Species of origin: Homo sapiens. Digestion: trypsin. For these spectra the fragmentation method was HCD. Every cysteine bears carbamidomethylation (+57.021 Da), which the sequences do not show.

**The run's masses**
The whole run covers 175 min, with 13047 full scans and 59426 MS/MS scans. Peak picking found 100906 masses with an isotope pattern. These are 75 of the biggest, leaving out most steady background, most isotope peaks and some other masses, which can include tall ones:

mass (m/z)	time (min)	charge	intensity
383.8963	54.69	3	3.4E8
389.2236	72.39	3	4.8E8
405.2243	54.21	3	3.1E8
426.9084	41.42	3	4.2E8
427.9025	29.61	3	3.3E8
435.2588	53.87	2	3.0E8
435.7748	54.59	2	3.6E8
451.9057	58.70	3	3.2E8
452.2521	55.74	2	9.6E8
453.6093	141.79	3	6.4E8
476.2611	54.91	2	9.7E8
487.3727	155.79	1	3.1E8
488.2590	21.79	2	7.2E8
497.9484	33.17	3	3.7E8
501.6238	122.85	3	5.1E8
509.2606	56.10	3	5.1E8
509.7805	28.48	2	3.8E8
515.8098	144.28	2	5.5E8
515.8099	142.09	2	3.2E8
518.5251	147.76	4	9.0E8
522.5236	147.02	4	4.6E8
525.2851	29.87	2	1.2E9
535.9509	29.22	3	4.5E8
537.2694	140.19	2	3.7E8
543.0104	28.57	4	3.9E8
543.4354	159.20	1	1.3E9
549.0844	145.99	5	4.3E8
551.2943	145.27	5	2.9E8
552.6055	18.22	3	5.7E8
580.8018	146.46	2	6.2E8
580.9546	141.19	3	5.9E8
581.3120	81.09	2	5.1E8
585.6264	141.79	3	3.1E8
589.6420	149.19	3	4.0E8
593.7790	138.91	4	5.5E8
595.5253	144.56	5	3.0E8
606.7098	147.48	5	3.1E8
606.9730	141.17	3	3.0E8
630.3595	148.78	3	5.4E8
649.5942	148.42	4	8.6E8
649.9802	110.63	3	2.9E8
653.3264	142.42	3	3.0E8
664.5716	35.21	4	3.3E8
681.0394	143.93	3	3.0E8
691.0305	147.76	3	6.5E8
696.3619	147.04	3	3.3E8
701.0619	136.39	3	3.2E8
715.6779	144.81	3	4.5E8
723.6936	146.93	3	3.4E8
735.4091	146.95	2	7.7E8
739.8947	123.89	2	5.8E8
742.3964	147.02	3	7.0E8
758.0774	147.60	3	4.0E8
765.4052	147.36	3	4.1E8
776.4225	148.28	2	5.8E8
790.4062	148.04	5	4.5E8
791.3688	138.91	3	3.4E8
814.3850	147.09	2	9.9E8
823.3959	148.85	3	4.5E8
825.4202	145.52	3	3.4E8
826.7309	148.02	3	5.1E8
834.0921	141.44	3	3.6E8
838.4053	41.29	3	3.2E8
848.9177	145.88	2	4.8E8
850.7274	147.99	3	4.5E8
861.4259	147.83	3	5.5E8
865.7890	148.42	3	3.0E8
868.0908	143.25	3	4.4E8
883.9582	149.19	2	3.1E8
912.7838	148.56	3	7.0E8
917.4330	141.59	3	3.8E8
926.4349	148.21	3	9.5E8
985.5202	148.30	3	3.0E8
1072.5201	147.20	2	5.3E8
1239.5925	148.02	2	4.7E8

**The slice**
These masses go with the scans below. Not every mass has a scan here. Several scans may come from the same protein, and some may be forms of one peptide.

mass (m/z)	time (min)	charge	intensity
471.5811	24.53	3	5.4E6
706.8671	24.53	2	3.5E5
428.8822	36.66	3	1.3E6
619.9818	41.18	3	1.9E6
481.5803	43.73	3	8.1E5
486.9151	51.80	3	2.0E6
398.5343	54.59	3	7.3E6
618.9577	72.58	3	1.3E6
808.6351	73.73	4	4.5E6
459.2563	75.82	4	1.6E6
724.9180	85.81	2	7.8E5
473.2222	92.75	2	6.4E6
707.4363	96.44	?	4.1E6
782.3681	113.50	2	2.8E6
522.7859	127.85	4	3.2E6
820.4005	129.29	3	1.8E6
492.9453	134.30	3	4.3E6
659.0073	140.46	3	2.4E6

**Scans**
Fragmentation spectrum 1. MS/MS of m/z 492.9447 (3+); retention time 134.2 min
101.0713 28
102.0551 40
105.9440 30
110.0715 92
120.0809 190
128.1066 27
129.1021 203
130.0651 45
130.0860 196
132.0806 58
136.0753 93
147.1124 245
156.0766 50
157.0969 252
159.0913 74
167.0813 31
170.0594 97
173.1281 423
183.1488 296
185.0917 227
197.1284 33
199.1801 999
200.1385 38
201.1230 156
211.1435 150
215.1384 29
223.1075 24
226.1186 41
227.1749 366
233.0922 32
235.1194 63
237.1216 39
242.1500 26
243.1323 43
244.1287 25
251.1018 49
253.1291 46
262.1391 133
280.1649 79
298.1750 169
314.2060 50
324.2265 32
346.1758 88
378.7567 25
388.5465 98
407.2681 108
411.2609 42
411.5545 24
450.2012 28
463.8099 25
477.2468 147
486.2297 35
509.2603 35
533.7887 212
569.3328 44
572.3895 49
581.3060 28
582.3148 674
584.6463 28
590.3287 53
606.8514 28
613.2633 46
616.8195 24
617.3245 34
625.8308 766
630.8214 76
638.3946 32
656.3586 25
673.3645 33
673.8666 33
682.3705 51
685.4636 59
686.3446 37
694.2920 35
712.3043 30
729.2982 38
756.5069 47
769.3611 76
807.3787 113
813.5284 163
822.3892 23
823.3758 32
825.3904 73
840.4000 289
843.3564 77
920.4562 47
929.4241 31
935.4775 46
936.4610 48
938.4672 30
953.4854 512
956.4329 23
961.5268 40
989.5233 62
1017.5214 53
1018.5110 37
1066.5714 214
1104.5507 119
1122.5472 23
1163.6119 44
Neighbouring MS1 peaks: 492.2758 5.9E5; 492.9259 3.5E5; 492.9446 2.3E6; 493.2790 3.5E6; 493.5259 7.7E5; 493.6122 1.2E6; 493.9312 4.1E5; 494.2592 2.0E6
Peak annotations:
147.1124,y1
262.1391,y2
450.2012,y4
613.2633,y5
769.3611,y6
840.4000,y7
953.4854,y8
477.2468,y8²⁺
1066.5714,y9
533.7887,y9²⁺
1163.6119,y10
582.3148,y10²⁺
388.5465,y10³⁺
625.8308,y11²⁺
682.3705,y12²⁺
227.1749,b2
314.2060,b3
411.2609,b4
129.1021,y1-H2O
130.0860,y1-NH3
244.1287,y2-H2O
822.3892,y7-H2O
823.3758,y7-NH3
935.4775,y8-H2O
936.4610,y8-NH3
616.8195,y11-H2O²⁺
673.3645,y12-H2O²⁺
199.1801,a2
157.0969,int. SP-CO
167.0813,int. SP-H2O
173.1281,int. LS-CO
183.1488,int. PI-CO
185.0917,int. SP
201.1230,int. LS
211.1435,int. PI
280.1649,int. LSP-H2O
298.1750,int. LSP
324.2265,int. PIL
136.0753,imm. Y
617.3245,y11-H2O²⁺ isotope
673.8666,y12-H2O²⁺ isotope
Sequences that fit:
1. LLSPILARYGMDK (almost certain)

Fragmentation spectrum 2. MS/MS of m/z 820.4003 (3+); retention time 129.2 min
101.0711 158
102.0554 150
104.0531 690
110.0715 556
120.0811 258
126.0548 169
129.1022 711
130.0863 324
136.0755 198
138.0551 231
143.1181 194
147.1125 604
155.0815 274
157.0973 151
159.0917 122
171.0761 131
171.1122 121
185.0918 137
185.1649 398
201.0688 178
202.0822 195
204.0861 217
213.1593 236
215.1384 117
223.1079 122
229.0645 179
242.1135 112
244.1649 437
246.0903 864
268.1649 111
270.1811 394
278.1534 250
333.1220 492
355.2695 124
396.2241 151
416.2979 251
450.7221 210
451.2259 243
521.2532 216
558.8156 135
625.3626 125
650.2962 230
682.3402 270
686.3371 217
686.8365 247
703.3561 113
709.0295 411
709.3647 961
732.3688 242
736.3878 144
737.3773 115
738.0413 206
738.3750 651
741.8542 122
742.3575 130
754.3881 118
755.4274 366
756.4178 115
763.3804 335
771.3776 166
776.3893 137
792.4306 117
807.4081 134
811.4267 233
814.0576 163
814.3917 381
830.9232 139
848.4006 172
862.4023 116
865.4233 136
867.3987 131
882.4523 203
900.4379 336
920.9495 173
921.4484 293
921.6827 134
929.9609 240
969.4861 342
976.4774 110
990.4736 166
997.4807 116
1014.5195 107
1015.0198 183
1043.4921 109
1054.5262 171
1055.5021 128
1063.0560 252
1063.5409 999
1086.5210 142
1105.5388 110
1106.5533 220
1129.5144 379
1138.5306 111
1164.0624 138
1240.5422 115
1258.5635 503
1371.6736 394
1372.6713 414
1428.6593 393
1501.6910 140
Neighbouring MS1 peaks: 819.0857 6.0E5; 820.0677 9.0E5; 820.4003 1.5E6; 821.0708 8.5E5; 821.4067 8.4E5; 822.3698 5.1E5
Peak annotations:
147.1125,y1
278.1534,y2
521.2532,y4
650.2962,y5
763.3804,y6
900.4379,y7
450.7221,y7²⁺
1371.6736,y12
686.3371,y12²⁺
865.4233,y15²⁺
1014.5195,y18²⁺
709.0295,y19³⁺
1106.5533,y20²⁺
738.0413,y20³⁺
246.0903,b2
333.1220,b3
1086.5210,b10
997.4807,b19²⁺
129.1022,y1-H2O
130.0863,y1-NH3
741.8542,y13-H2O²⁺
920.9495,y16-NH3²⁺
1054.5262,y19-NH3²⁺
229.0645,b2-NH3
814.0576,p-NH3³⁺
242.1135,int. SPG
268.1649,int. PGL
396.2241,int. PGLQ
625.3626,int. PGLQTK
101.0711,imm. Q
102.0554,imm. E
104.0531,imm. M
110.0715,imm. H
159.0917,imm. W
451.2259,y7²⁺ isotope
686.8365,y12²⁺ isotope
709.3647,y19³⁺ isotope
738.3750,y20³⁺ isotope
742.3575,y13-H2O²⁺ isotope
814.3917,p-NH3³⁺ isotope
921.4484,y16-NH3²⁺ isotope
1015.0198,y18²⁺ isotope
1372.6713,y12 isotope
Sequences that fit:
1. MNSPGLQTKEPSSSLHLEGWMK as its M+2 isotope (almost certain)

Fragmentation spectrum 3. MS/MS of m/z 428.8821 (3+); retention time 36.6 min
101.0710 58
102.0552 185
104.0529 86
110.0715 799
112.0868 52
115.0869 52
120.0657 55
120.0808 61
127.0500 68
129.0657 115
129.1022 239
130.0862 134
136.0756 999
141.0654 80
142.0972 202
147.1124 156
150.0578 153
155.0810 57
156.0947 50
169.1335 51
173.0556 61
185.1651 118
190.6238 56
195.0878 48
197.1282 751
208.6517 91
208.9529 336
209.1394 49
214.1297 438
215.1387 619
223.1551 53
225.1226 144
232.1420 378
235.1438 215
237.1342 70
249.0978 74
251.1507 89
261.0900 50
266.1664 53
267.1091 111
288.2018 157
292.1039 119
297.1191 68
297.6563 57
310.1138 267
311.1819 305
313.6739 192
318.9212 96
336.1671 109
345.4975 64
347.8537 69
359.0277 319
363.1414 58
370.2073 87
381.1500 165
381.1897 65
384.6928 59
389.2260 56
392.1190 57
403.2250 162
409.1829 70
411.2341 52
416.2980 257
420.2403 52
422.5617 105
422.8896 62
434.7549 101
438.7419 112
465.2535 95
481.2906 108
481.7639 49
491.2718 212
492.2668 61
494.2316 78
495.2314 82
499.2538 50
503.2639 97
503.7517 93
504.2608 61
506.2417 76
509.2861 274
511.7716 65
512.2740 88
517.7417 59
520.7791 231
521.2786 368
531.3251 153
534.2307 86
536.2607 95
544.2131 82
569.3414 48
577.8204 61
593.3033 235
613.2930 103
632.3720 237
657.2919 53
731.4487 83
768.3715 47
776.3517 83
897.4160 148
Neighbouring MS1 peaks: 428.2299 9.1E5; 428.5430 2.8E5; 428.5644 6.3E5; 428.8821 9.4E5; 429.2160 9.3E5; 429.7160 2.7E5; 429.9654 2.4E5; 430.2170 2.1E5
Peak annotations:
120.0657,y1
370.2073,y3
499.2538,y4
613.2930,y5
776.3517,y6
536.2607,y9²⁺
214.1297,b2
311.1819,b3
156.0947,b3²⁺
509.2861,b5
102.0552,y1-H2O
215.1387,y2-H2O
491.2718,b5-H2O
768.3715,b7-H2O
384.6928,b7-H2O²⁺
897.4160,b8-H2O
517.7417,b9-H2O²⁺
481.2906,a5
363.1414,int. NEH-H2O
381.1500,int. NEH
494.2316,int. NEHI
544.2131,int. YNEH
110.0715,imm. H
112.0868,imm. R-NH3
136.0756,imm. Y
Sequences that fit:
1. RGPPTYNEHIT (almost certain)

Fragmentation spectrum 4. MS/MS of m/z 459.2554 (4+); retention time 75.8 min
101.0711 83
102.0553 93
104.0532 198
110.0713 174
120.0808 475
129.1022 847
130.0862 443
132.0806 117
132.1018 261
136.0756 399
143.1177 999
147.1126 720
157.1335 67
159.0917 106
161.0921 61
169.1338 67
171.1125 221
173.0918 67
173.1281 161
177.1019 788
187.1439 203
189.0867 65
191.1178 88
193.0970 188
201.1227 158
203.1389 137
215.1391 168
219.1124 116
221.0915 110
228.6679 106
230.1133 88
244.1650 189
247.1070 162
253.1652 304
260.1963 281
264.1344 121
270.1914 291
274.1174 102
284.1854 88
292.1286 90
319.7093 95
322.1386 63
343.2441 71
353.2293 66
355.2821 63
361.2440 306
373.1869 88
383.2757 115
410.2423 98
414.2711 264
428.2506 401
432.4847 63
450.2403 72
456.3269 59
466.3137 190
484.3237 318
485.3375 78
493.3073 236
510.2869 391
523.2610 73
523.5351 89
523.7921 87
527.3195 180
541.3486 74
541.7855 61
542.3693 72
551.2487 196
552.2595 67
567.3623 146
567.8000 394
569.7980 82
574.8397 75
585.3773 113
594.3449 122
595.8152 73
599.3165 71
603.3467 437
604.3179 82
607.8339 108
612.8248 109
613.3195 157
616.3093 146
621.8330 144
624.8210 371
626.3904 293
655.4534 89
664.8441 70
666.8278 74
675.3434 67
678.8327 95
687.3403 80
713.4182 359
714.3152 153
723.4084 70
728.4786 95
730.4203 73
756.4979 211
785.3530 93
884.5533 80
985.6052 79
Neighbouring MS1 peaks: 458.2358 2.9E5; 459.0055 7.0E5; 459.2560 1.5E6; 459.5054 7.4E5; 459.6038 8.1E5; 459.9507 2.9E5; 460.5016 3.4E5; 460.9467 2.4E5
Peak annotations:
147.1126,y1
260.1963,y2
361.2440,y3
510.2869,y9²⁺
567.8000,y10²⁺
624.8210,y11²⁺
675.3434,y12²⁺
270.1914,b2
383.2757,b3
484.3237,b4
621.8330,b11²⁺
129.1022,y1-H2O
130.0862,y1-NH3
616.3093,y11-NH3²⁺
666.8278,y12-NH3²⁺
253.1652,b2-NH3
466.3137,b4-H2O
567.3623,b5-H2O
284.1854,b5-H2O²⁺
569.7980,b10-NH3²⁺
612.8248,b11-H2O²⁺
613.3195,b11-NH3²⁺
678.8327,b12-NH3²⁺
355.2821,a3
456.3269,a4
101.0711,imm. Q
104.0532,imm. M
Sequences that fit:
1. IRITTNDGRQSMVTLK as its M+1 isotope (almost certain)

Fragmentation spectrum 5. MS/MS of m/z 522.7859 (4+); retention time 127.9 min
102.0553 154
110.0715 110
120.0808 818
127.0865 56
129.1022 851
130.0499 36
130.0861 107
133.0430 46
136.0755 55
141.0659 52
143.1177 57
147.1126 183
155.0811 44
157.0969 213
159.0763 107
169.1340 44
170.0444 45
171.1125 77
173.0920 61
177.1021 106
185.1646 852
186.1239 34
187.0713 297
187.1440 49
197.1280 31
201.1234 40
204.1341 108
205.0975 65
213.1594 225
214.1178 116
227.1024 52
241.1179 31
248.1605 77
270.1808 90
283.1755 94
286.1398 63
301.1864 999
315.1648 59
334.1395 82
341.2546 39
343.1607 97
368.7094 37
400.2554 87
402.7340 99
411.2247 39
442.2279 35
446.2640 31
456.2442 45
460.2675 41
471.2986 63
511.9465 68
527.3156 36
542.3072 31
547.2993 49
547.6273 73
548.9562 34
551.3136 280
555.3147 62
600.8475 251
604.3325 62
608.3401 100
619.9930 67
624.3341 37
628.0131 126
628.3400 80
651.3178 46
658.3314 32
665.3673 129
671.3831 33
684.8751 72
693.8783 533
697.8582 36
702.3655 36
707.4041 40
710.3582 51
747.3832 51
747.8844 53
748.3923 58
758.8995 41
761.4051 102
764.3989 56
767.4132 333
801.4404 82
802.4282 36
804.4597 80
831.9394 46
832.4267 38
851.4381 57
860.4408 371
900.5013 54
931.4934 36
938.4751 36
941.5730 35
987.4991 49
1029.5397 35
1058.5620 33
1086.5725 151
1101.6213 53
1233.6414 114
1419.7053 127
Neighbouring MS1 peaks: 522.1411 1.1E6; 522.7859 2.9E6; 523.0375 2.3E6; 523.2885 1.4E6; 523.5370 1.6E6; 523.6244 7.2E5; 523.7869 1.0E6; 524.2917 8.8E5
Peak annotations:
147.1126,y1
204.1341,y2
301.1864,y3
400.2554,y4
471.2986,y9²⁺
1101.6213,y10
551.3136,y10²⁺
600.8475,y11²⁺
665.3673,y12²⁺
693.8783,y13²⁺
767.4132,y14²⁺
511.9465,y14³⁺
831.9394,y15²⁺
860.4408,y16²⁺
213.1594,b2
270.1808,b3
555.3147,b6
129.1022,y1-H2O
130.0861,y1-NH3
186.1239,y2-H2O
283.1755,y3-H2O
542.3072,y10-H2O²⁺
684.8751,y13-H2O²⁺
758.8995,y14-NH3²⁺
851.4381,y16-H2O²⁺
185.1646,a2
527.3156,a6
127.0865,int. PG-CO
143.1177,int. IG-CO
155.0811,int. PG
157.0969,int. GV
159.0763,int. GE-CO
169.1340,int. VP-CO
171.1125,int. IG
177.1021,int. FG-CO
187.0713,int. GE
197.1280,int. VP
205.0975,int. FG
214.1178,int. GVG
286.1398,int. VGE
334.1395,int. GEF
341.2546,int. LKV
343.1607,int. GVGE
102.0553,imm. E
120.0808,imm. F
133.0430,imm. C(cam)
Sequences that fit:
1. VIGVGEFGEVCSGRLKVPGK (almost certain)
Probably mixed in: GGQTHLGLPVFNTVK/3 at m/z 523.29, with y5 608.3401, b7 651.3178, y6 707.4041, b8 764.3989, y7 804.4597

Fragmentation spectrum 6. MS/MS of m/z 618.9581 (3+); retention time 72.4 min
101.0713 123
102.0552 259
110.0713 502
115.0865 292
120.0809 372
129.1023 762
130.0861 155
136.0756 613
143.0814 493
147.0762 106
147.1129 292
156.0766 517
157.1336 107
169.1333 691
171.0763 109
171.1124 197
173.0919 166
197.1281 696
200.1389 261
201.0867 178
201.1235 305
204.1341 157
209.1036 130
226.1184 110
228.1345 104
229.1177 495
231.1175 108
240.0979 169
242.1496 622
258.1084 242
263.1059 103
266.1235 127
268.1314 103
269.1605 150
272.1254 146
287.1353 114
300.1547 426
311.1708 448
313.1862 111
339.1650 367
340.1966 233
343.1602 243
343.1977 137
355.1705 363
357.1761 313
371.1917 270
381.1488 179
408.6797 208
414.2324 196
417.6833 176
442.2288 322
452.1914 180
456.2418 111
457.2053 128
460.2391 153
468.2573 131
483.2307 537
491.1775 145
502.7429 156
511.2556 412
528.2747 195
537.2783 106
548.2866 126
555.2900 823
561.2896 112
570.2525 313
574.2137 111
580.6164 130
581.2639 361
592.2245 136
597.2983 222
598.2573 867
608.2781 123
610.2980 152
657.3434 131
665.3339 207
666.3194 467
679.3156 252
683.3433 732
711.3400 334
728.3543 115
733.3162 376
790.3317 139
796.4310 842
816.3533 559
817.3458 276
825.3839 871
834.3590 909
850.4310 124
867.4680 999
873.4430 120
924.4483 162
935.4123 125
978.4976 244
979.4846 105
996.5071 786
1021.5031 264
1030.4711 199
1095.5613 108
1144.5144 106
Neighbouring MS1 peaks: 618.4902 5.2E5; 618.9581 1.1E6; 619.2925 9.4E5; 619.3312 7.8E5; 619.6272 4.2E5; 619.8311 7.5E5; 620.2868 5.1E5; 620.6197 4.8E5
Peak annotations:
147.0762,y1
355.1705,y3
483.2307,y5
598.2573,y6
711.3400,y7
825.3839,y8
924.4483,y9
1021.5031,y10
511.2556,y10²⁺
340.1966,b3
570.2525,b5
733.3162,b6
834.3590,b7
417.6833,b7²⁺
1030.4711,b9
1144.5144,b10
201.0867,y2-NH3
502.7429,y10-NH3²⁺
226.1184,b2-NH3
816.3533,b7-H2O
408.6797,b7-H2O²⁺
457.2053,b8-H2O²⁺
266.1235,int. GAH
311.1708,int. PVN
343.1602,int. NID
357.1761,int. IDGA
381.1488,int. DGAH
442.2288,int. VNID
491.1775,int. PDDY
592.2245,int. PDDYT
101.0713,imm. Q
110.0713,imm. H
136.0756,imm. Y
Sequences that fit:
1. KNPDDYTPVNIDGAHAQ (almost certain)

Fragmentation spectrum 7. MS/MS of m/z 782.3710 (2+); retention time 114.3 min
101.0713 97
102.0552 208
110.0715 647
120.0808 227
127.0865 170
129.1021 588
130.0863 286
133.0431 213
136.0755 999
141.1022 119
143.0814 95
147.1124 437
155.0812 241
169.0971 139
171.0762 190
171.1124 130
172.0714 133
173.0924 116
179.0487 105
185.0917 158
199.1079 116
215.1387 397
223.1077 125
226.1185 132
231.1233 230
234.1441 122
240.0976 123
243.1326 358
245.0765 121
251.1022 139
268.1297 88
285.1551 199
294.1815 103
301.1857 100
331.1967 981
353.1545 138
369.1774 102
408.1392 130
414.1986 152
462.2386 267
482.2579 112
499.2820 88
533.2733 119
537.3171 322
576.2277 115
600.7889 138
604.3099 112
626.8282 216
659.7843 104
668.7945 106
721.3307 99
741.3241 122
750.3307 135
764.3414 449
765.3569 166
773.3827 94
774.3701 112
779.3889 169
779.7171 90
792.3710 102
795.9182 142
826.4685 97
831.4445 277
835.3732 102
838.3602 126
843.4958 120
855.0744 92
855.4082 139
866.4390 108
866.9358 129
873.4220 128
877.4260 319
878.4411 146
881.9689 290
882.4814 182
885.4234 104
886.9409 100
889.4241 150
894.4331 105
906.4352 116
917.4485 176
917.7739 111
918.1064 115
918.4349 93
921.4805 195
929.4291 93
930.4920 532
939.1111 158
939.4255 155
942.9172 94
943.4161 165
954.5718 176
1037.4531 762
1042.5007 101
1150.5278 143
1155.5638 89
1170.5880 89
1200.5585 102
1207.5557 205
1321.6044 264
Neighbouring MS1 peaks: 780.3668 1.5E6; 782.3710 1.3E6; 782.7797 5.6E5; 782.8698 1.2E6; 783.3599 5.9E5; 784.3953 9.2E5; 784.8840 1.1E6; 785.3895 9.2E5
Peak annotations:
147.1124,y1
234.1441,y2
331.1967,y3
462.2386,y4
533.2733,y5
604.3099,y6
764.3414,y7
877.4260,y8
1037.4531,y9
1150.5278,y10
1207.5557,y11
1321.6044,y12
243.1326,b2
414.1986,b4
129.1021,y1-H2O
130.0863,y1-NH3
215.1387,a2
285.1551,int. NGL
102.0552,imm. E
133.0431,imm. C(cam)
Sequences that fit:
1. IENGLCICAAMPSK (almost certain)

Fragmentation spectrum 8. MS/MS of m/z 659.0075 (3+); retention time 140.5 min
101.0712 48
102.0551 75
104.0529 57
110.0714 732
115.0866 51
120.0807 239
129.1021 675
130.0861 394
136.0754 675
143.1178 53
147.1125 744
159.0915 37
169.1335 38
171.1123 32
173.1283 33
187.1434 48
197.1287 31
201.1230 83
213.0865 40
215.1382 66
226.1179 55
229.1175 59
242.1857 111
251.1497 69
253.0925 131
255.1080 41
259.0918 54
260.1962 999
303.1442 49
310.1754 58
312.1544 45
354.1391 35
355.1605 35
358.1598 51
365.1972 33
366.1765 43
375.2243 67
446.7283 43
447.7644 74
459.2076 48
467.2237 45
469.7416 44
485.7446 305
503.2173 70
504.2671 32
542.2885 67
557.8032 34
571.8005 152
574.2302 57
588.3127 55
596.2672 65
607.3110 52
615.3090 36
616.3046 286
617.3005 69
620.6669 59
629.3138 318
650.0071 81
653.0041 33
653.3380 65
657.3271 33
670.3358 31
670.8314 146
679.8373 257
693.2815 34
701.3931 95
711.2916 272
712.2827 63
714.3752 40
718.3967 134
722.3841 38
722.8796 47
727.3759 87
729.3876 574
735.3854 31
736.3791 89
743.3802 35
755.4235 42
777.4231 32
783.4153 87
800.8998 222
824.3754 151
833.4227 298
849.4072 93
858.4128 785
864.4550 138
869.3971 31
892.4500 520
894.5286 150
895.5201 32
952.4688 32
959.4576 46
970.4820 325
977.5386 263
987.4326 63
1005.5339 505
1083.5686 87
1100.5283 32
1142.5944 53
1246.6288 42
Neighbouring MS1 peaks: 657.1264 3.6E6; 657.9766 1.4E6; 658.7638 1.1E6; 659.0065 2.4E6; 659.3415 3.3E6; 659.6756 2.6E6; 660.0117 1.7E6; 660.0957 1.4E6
Peak annotations:
147.1125,y1
260.1962,y2
375.2243,y3
504.2671,y4
718.3967,y6
833.4227,y7
970.4820,y8
485.7446,y8²⁺
1083.5686,y9
542.2885,y9²⁺
1246.6288,y10
620.6669,y16³⁺
503.2173,b5
616.3046,b6
729.3876,b7
365.1972,b7²⁺
892.4500,b8
446.7283,b8²⁺
1005.5339,b9
1142.5944,b10
571.8005,b10²⁺
629.3138,b11²⁺
679.8373,b12²⁺
736.3791,b13²⁺
800.8998,b14²⁺
858.4128,b15²⁺
129.1021,y1-H2O
130.0861,y1-NH3
242.1857,y2-H2O
952.4688,y8-H2O
615.3090,y10-NH3²⁺
255.1080,b2-NH3
670.8314,b12-H2O²⁺
727.3759,b13-H2O²⁺
849.4072,b15-H2O²⁺
588.3127,a6
701.3931,a7
864.4550,a8
977.5386,a9
653.0041,p-H2O³⁺
653.3380,p-NH3³⁺
173.1283,int. SL-CO
187.1434,int. TL-CO
197.1287,int. TL-H2O
201.1230,int. SL
215.1382,int. TL
229.1175,int. DI
251.1497,int. LH
253.0925,int. HD
354.1391,int. HDT
358.1598,int. LED
366.1765,int. LHD
459.2076,int. DTLE
467.2237,int. LHDT
102.0551,imm. E
110.0714,imm. H
136.0754,imm. Y
Sequences that fit:
1. DRSGSLLYLHDTLEDIK (almost certain)

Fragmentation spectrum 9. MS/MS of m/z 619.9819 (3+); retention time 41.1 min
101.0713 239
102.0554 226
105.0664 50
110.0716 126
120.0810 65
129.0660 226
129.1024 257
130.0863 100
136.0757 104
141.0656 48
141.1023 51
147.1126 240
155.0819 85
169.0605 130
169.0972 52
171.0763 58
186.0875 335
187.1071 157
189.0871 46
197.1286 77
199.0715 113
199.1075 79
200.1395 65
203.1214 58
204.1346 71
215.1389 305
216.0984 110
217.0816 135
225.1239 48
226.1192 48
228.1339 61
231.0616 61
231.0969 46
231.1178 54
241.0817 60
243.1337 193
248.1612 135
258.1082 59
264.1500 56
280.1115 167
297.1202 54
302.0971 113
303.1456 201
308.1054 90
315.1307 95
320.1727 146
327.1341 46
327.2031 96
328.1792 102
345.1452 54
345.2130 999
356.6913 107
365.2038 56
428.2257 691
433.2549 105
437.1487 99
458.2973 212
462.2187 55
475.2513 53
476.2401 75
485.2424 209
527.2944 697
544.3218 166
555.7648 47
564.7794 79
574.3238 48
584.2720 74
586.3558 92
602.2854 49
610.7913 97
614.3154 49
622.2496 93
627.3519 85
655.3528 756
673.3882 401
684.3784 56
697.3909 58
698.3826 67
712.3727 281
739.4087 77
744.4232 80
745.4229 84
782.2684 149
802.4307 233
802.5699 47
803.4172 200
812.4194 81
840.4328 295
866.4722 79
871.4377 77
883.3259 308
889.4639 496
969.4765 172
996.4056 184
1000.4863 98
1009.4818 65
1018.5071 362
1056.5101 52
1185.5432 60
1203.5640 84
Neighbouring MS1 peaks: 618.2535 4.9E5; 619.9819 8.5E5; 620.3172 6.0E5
Peak annotations:
147.1126,y1
248.1612,y2
345.2130,y3
458.2973,y4
586.3558,y5
673.3882,y6
802.4307,y7
889.4639,y8
1018.5071,y9
428.2257,b4
527.2944,b5
264.1500,b5²⁺
655.3528,b6
328.1792,b6²⁺
712.3727,b7
356.6913,b7²⁺
840.4328,b8
969.4765,b9
485.2424,b9²⁺
1056.5101,b10
1185.5432,b11
129.1024,y1-H2O
130.0863,y1-NH3
327.2031,y3-H2O
1000.4863,y9-H2O
564.7794,y10-H2O²⁺
120.0810,b2-NH3²⁺
476.2401,b9-H2O²⁺
584.2720,b11-H2O²⁺
684.3784,a7
186.0875,int. QG
189.0871,int. ES-CO
199.0715,int. ES-H2O
199.1075,int. PT
200.1395,int. VQ-CO
216.0984,int. SQ
217.0816,int. ES
228.1339,int. VQ
258.1082,int. QE
297.1202,int. GQE-H2O
315.1307,int. GQE
101.0713,imm. Q
102.0554,imm. E
Sequences that fit:
1. RVGDVQGQESESQLPTK (almost certain)

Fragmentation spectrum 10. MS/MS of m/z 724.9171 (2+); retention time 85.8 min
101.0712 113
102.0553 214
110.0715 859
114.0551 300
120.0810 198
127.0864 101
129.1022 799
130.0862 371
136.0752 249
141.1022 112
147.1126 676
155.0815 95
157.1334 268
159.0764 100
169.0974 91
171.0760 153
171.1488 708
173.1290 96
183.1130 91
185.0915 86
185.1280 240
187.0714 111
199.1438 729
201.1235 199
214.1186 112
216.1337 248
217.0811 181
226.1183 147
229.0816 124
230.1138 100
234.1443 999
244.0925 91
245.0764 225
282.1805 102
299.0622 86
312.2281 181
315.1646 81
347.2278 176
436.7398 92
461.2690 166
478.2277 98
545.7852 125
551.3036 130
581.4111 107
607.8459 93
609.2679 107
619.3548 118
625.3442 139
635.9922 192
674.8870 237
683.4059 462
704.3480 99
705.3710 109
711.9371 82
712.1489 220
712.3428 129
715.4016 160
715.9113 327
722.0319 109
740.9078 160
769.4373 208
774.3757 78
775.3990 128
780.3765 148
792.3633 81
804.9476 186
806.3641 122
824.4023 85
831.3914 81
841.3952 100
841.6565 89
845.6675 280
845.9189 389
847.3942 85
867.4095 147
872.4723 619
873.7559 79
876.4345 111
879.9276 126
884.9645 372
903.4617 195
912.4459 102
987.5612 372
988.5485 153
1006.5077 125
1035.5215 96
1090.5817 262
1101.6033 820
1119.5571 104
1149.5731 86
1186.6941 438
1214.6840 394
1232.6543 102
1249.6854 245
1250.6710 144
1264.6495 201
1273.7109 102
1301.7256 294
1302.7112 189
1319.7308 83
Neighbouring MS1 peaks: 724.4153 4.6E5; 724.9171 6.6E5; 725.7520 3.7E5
Peak annotations:
147.1126,y1
234.1443,y2
347.2278,y3
461.2690,y4
704.3480,y6
867.4095,y7
1249.6854,y10
625.3442,y10²⁺
674.8870,y11²⁺
199.1438,b2
312.2281,b3
581.4111,b5
987.5612,b8
1101.6033,b9
551.3036,b9²⁺
1214.6840,b10
607.8459,b10²⁺
1301.7256,b11
129.1022,y1-H2O
130.0862,y1-NH3
216.1337,y2-H2O
1232.6543,y10-NH3
171.1488,a2
1186.6941,a10
715.4016,p-H2O²⁺
315.1646,int. NLS
102.0553,imm. E
136.0752,imm. Y
Sequences that fit:
1. VVILRYNENLSK as its M+1 isotope (almost certain)

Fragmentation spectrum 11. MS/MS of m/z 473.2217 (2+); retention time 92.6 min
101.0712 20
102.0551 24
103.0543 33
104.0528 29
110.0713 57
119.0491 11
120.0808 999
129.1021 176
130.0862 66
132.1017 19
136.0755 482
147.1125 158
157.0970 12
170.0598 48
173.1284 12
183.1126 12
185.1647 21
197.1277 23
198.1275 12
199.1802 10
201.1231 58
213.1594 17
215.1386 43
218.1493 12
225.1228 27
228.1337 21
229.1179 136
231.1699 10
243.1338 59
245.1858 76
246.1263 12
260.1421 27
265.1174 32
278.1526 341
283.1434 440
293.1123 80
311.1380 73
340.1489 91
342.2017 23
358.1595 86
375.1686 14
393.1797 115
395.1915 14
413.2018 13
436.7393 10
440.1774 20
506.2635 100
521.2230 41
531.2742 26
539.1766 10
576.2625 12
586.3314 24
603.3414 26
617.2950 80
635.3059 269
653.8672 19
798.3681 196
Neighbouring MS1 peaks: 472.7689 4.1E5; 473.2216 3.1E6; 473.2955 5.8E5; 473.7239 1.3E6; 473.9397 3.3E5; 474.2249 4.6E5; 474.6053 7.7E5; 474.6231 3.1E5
Peak annotations:
147.1125,y1
278.1526,y2
393.1797,y3
506.2635,y4
635.3059,y5
798.3681,y6
311.1380,b2
440.1774,b3
129.1021,y1-H2O
130.0862,y1-NH3
260.1421,y2-H2O
375.1686,y3-H2O
617.2950,y5-H2O
283.1434,a2
201.1231,int. ID-CO
215.1386,int. EI-CO
225.1228,int. EI-H2O
229.1179,int. ID
243.1338,int. EI
265.1174,int. YE-CO
293.1123,int. YE
340.1489,int. EID-H2O
358.1595,int. EID
521.2230,int. YEID
102.0551,imm. E
104.0528,imm. M
120.0808,imm. F
136.0755,imm. Y
Sequences that fit:
1. FYEIDMK (almost certain)

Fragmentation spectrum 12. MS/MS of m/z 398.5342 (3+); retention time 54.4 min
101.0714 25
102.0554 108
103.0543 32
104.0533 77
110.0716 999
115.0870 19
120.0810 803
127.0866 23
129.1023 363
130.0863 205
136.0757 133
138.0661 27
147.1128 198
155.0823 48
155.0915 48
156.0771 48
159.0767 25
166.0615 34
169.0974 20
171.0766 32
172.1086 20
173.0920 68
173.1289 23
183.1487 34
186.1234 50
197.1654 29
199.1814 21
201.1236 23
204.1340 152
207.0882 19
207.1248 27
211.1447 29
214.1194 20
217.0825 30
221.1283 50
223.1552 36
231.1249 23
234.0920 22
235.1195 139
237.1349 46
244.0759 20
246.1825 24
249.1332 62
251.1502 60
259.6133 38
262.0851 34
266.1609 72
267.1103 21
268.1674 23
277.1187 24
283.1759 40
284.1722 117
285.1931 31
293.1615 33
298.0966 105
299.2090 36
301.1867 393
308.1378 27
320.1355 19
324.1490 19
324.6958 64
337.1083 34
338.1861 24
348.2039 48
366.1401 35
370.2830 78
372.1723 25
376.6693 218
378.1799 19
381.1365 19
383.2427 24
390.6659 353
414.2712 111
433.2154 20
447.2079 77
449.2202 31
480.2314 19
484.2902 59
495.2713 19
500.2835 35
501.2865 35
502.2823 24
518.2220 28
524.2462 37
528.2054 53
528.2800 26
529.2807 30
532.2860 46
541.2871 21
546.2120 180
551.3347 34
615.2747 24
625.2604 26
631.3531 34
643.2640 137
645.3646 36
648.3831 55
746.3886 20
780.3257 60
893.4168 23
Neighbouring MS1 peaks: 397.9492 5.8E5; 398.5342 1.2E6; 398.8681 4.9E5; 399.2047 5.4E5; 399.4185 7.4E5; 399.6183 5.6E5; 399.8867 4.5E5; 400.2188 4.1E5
Peak annotations:
147.1128,y1
204.1340,y2
301.1867,y3
414.2712,y4
551.3347,y5
648.3831,y6
324.6958,y6²⁺
298.0966,b2
546.2120,b4
643.2640,b5
780.3257,b6
390.6659,b6²⁺
893.4168,b7
447.2079,b7²⁺
524.2462,b9²⁺
129.1023,y1-H2O
130.0863,y1-NH3
186.1234,y2-H2O
283.1759,y3-H2O
631.3531,y6-NH3
381.1365,b3-H2O
528.2054,b4-H2O
625.2604,b5-H2O
518.2220,a4
615.2747,a5
127.0866,int. PG-CO
155.0823,int. PG
183.1487,int. LP-CO
207.1248,int. PH-CO
211.1447,int. LP
223.1552,int. HL-CO
234.0920,int. CT-CO
235.1195,int. PH
244.0759,int. CT-H2O
251.1502,int. HL
262.0851,int. CT
268.1674,int. LPG
348.2039,int. PHL
495.2713,int. FPHL
110.0716,imm. H
120.0810,imm. F
Sequences that fit:
1. HCTFPHLPGK (almost certain)

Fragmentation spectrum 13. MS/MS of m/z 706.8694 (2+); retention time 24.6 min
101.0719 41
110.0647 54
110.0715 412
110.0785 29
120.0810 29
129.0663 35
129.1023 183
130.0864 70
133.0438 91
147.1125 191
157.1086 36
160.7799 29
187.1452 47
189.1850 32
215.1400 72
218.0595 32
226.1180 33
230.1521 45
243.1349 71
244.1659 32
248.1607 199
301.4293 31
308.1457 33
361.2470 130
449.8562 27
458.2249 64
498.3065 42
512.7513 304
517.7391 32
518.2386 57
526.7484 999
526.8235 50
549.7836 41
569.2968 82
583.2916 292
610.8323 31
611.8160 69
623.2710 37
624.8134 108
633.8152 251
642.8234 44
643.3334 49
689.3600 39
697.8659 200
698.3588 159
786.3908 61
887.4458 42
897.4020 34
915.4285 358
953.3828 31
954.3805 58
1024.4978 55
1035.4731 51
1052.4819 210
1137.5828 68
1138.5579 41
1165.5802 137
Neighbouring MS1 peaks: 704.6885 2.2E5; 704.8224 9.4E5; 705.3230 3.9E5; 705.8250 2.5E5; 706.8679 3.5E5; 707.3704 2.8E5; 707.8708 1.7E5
Peak annotations:
147.1125,y1
248.1607,y2
361.2470,y3
498.3065,y4
786.3908,b7
915.4285,b8
458.2249,b8²⁺
1052.4819,b9
526.7484,b9²⁺
1165.5802,b10
583.2916,b10²⁺
633.8152,b11²⁺
129.1023,y1-H2O
130.0864,y1-NH3
230.1521,y2-H2O
1035.4731,b9-NH3
517.7391,b9-H2O²⁺
518.2386,b9-NH3²⁺
624.8134,b11-H2O²⁺
1024.4978,a9
1137.5828,a10
697.8659,p-H2O²⁺
698.3588,p-NH3²⁺
187.1452,int. IT-CO
215.1400,int. IT
110.0715,imm. H
Sequences that fit:
1. RGPPTYNEHITK (highly likely)

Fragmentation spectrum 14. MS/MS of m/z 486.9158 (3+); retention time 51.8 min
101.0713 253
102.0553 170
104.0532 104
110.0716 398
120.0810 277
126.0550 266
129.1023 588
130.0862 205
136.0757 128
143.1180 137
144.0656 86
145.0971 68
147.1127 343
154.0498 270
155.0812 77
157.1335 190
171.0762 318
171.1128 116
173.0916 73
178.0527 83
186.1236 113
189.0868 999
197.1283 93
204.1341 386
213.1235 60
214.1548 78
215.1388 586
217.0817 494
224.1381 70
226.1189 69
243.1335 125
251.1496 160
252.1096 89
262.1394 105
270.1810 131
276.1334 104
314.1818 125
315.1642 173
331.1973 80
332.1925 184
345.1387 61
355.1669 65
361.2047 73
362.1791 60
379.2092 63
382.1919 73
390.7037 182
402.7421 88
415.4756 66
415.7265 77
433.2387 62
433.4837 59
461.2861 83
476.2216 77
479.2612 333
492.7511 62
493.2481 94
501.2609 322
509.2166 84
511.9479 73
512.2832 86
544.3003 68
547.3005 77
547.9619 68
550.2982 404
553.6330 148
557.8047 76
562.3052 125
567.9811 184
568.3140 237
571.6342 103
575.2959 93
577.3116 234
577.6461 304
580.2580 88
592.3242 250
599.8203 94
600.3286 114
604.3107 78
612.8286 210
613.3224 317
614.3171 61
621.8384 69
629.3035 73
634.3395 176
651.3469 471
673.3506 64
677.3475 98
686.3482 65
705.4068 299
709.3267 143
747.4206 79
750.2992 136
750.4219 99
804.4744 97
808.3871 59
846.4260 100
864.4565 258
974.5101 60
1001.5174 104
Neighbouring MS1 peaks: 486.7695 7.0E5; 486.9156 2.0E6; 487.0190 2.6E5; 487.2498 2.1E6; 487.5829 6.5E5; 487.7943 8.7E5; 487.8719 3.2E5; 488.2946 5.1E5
Peak annotations:
147.1127,y1
204.1341,y2
332.1925,y3
479.2612,y4
550.2982,y5
651.3469,y6
864.4565,y8
1001.5174,y9
501.2609,y9²⁺
557.8047,y10²⁺
621.8384,y11²⁺
686.3482,y12²⁺
217.0817,b2
345.1387,b3
709.3267,b6
355.1669,b6²⁺
808.3871,b7
129.1023,y1-H2O
130.0862,y1-NH3
186.1236,y2-H2O
314.1818,y3-H2O
315.1642,y3-NH3
492.7511,y9-NH3²⁺
612.8286,y11-H2O²⁺
613.3224,y11-NH3²⁺
677.3475,y12-H2O²⁺
189.0868,a2
145.0971,int. TA-CO
155.0812,int. TA-H2O
173.0916,int. TA
251.1496,int. LH
252.1096,int. HN
276.1334,int. FQ
379.2092,int. QLH
493.2481,int. QLHN
101.0713,imm. Q
102.0553,imm. E
110.0716,imm. H
120.0810,imm. F
Sequences that fit:
1. SEQLHNVTAFQGK (almost certain)
Probably mixed in: GLVLMSRAK/2 at m/z 487.79, with b2 171.1128, b3 270.1810, y4 461.2861, y5 592.3242, y6 705.4068, y7 804.4744

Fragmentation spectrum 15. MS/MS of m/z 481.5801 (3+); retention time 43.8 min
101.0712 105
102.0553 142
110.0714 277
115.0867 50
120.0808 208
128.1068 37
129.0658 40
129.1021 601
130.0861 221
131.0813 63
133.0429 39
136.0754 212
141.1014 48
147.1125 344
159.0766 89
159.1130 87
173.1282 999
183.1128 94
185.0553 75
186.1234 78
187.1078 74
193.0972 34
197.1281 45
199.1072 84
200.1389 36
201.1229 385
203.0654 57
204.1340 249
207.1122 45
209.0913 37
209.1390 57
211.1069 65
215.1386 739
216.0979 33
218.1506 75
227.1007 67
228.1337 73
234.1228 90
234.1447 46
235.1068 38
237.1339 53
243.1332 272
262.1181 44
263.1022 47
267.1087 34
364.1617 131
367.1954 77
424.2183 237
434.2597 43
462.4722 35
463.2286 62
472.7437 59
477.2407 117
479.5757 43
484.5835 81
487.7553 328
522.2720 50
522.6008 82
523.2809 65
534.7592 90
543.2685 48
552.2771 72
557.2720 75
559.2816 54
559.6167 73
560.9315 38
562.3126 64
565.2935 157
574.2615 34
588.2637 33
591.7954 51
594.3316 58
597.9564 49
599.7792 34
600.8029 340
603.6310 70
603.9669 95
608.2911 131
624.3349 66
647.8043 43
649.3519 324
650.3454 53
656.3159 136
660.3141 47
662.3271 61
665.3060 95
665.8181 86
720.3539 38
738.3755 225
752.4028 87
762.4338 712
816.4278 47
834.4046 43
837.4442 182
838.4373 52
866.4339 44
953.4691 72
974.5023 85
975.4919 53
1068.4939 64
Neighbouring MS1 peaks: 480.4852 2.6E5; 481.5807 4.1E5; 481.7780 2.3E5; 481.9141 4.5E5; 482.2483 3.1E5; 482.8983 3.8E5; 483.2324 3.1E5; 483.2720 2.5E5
Peak annotations:
147.1125,y1
204.1340,y2
367.1954,y3
424.2183,y4
523.2809,y5
624.3349,y6
738.3755,y7
837.4442,y8
974.5023,y9
487.7553,y9²⁺
552.2771,y10²⁺
600.8029,y11²⁺
243.1332,b2
129.1021,y1-H2O
130.0861,y1-NH3
186.1234,y2-H2O
187.1078,y2-NH3
543.2685,y10-H2O²⁺
591.7954,y11-H2O²⁺
656.3159,y12-H2O²⁺
215.1386,a2
364.1617,int. PEH
463.2286,int. PEHV
102.0553,imm. E
110.0714,imm. H
136.0754,imm. Y
Sequences that fit:
1. IEPEHVNTVGYGK (almost certain)

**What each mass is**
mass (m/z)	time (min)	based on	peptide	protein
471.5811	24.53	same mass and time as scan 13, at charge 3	RGPPTYNEHITK	CIT
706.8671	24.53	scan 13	RGPPTYNEHITK	CIT
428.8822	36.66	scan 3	RGPPTYNEHIT	CIT
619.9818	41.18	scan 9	RVGDVQGQESESQLPTK	VCPIP1
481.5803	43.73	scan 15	IEPEHVNTVGYGK	VCPIP1
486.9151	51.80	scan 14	SEQLHNVTAFQGK	VCPIP1
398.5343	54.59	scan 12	HCTFPHLPGK	VCPIP1
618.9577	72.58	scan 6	KNPDDYTPVNIDGAHAQ	VCPIP1
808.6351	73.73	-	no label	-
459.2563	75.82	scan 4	IRITTNDGRQSMVTLK as its M+1 isotope	VCPIP1
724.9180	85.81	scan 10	VVILRYNENLSK as its M+1 isotope	CIT
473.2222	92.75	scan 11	FYEIDMK	CIT
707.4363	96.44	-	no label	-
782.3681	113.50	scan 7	IENGLCICAAMPSK	CIT
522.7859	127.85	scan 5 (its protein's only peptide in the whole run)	VIGVGEFGEVCSGRLKVPGK	EPHA4 (rests on one peptide)
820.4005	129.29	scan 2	MNSPGLQTKEPSSSLHLEGWMK as its M+2 isotope	CIT
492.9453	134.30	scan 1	LLSPILARYGMDK	VCPIP1
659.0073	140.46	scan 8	DRSGSLLYLHDTLEDIK	VCPIP1

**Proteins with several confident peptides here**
- Scans 1, 4, 6, 8, 9, 12, 14 and 15: 8 peptides of Deubiquitinating protein VCPIP1 (VCPIP1, Q96JH7). These scans cover residues 129-141, 170-199, 658-691, 777-792, 939-948 and 1016-1028 of its 1222 residues.
- Scans 2, 3, 7, 10, 11 and 13: 6 peptides of Citron Rho-interacting kinase (CIT, O14578). These scans cover residues 1430-1451, 1696-1721, 1751-1757 and 1924-1935 of its 2027 residues.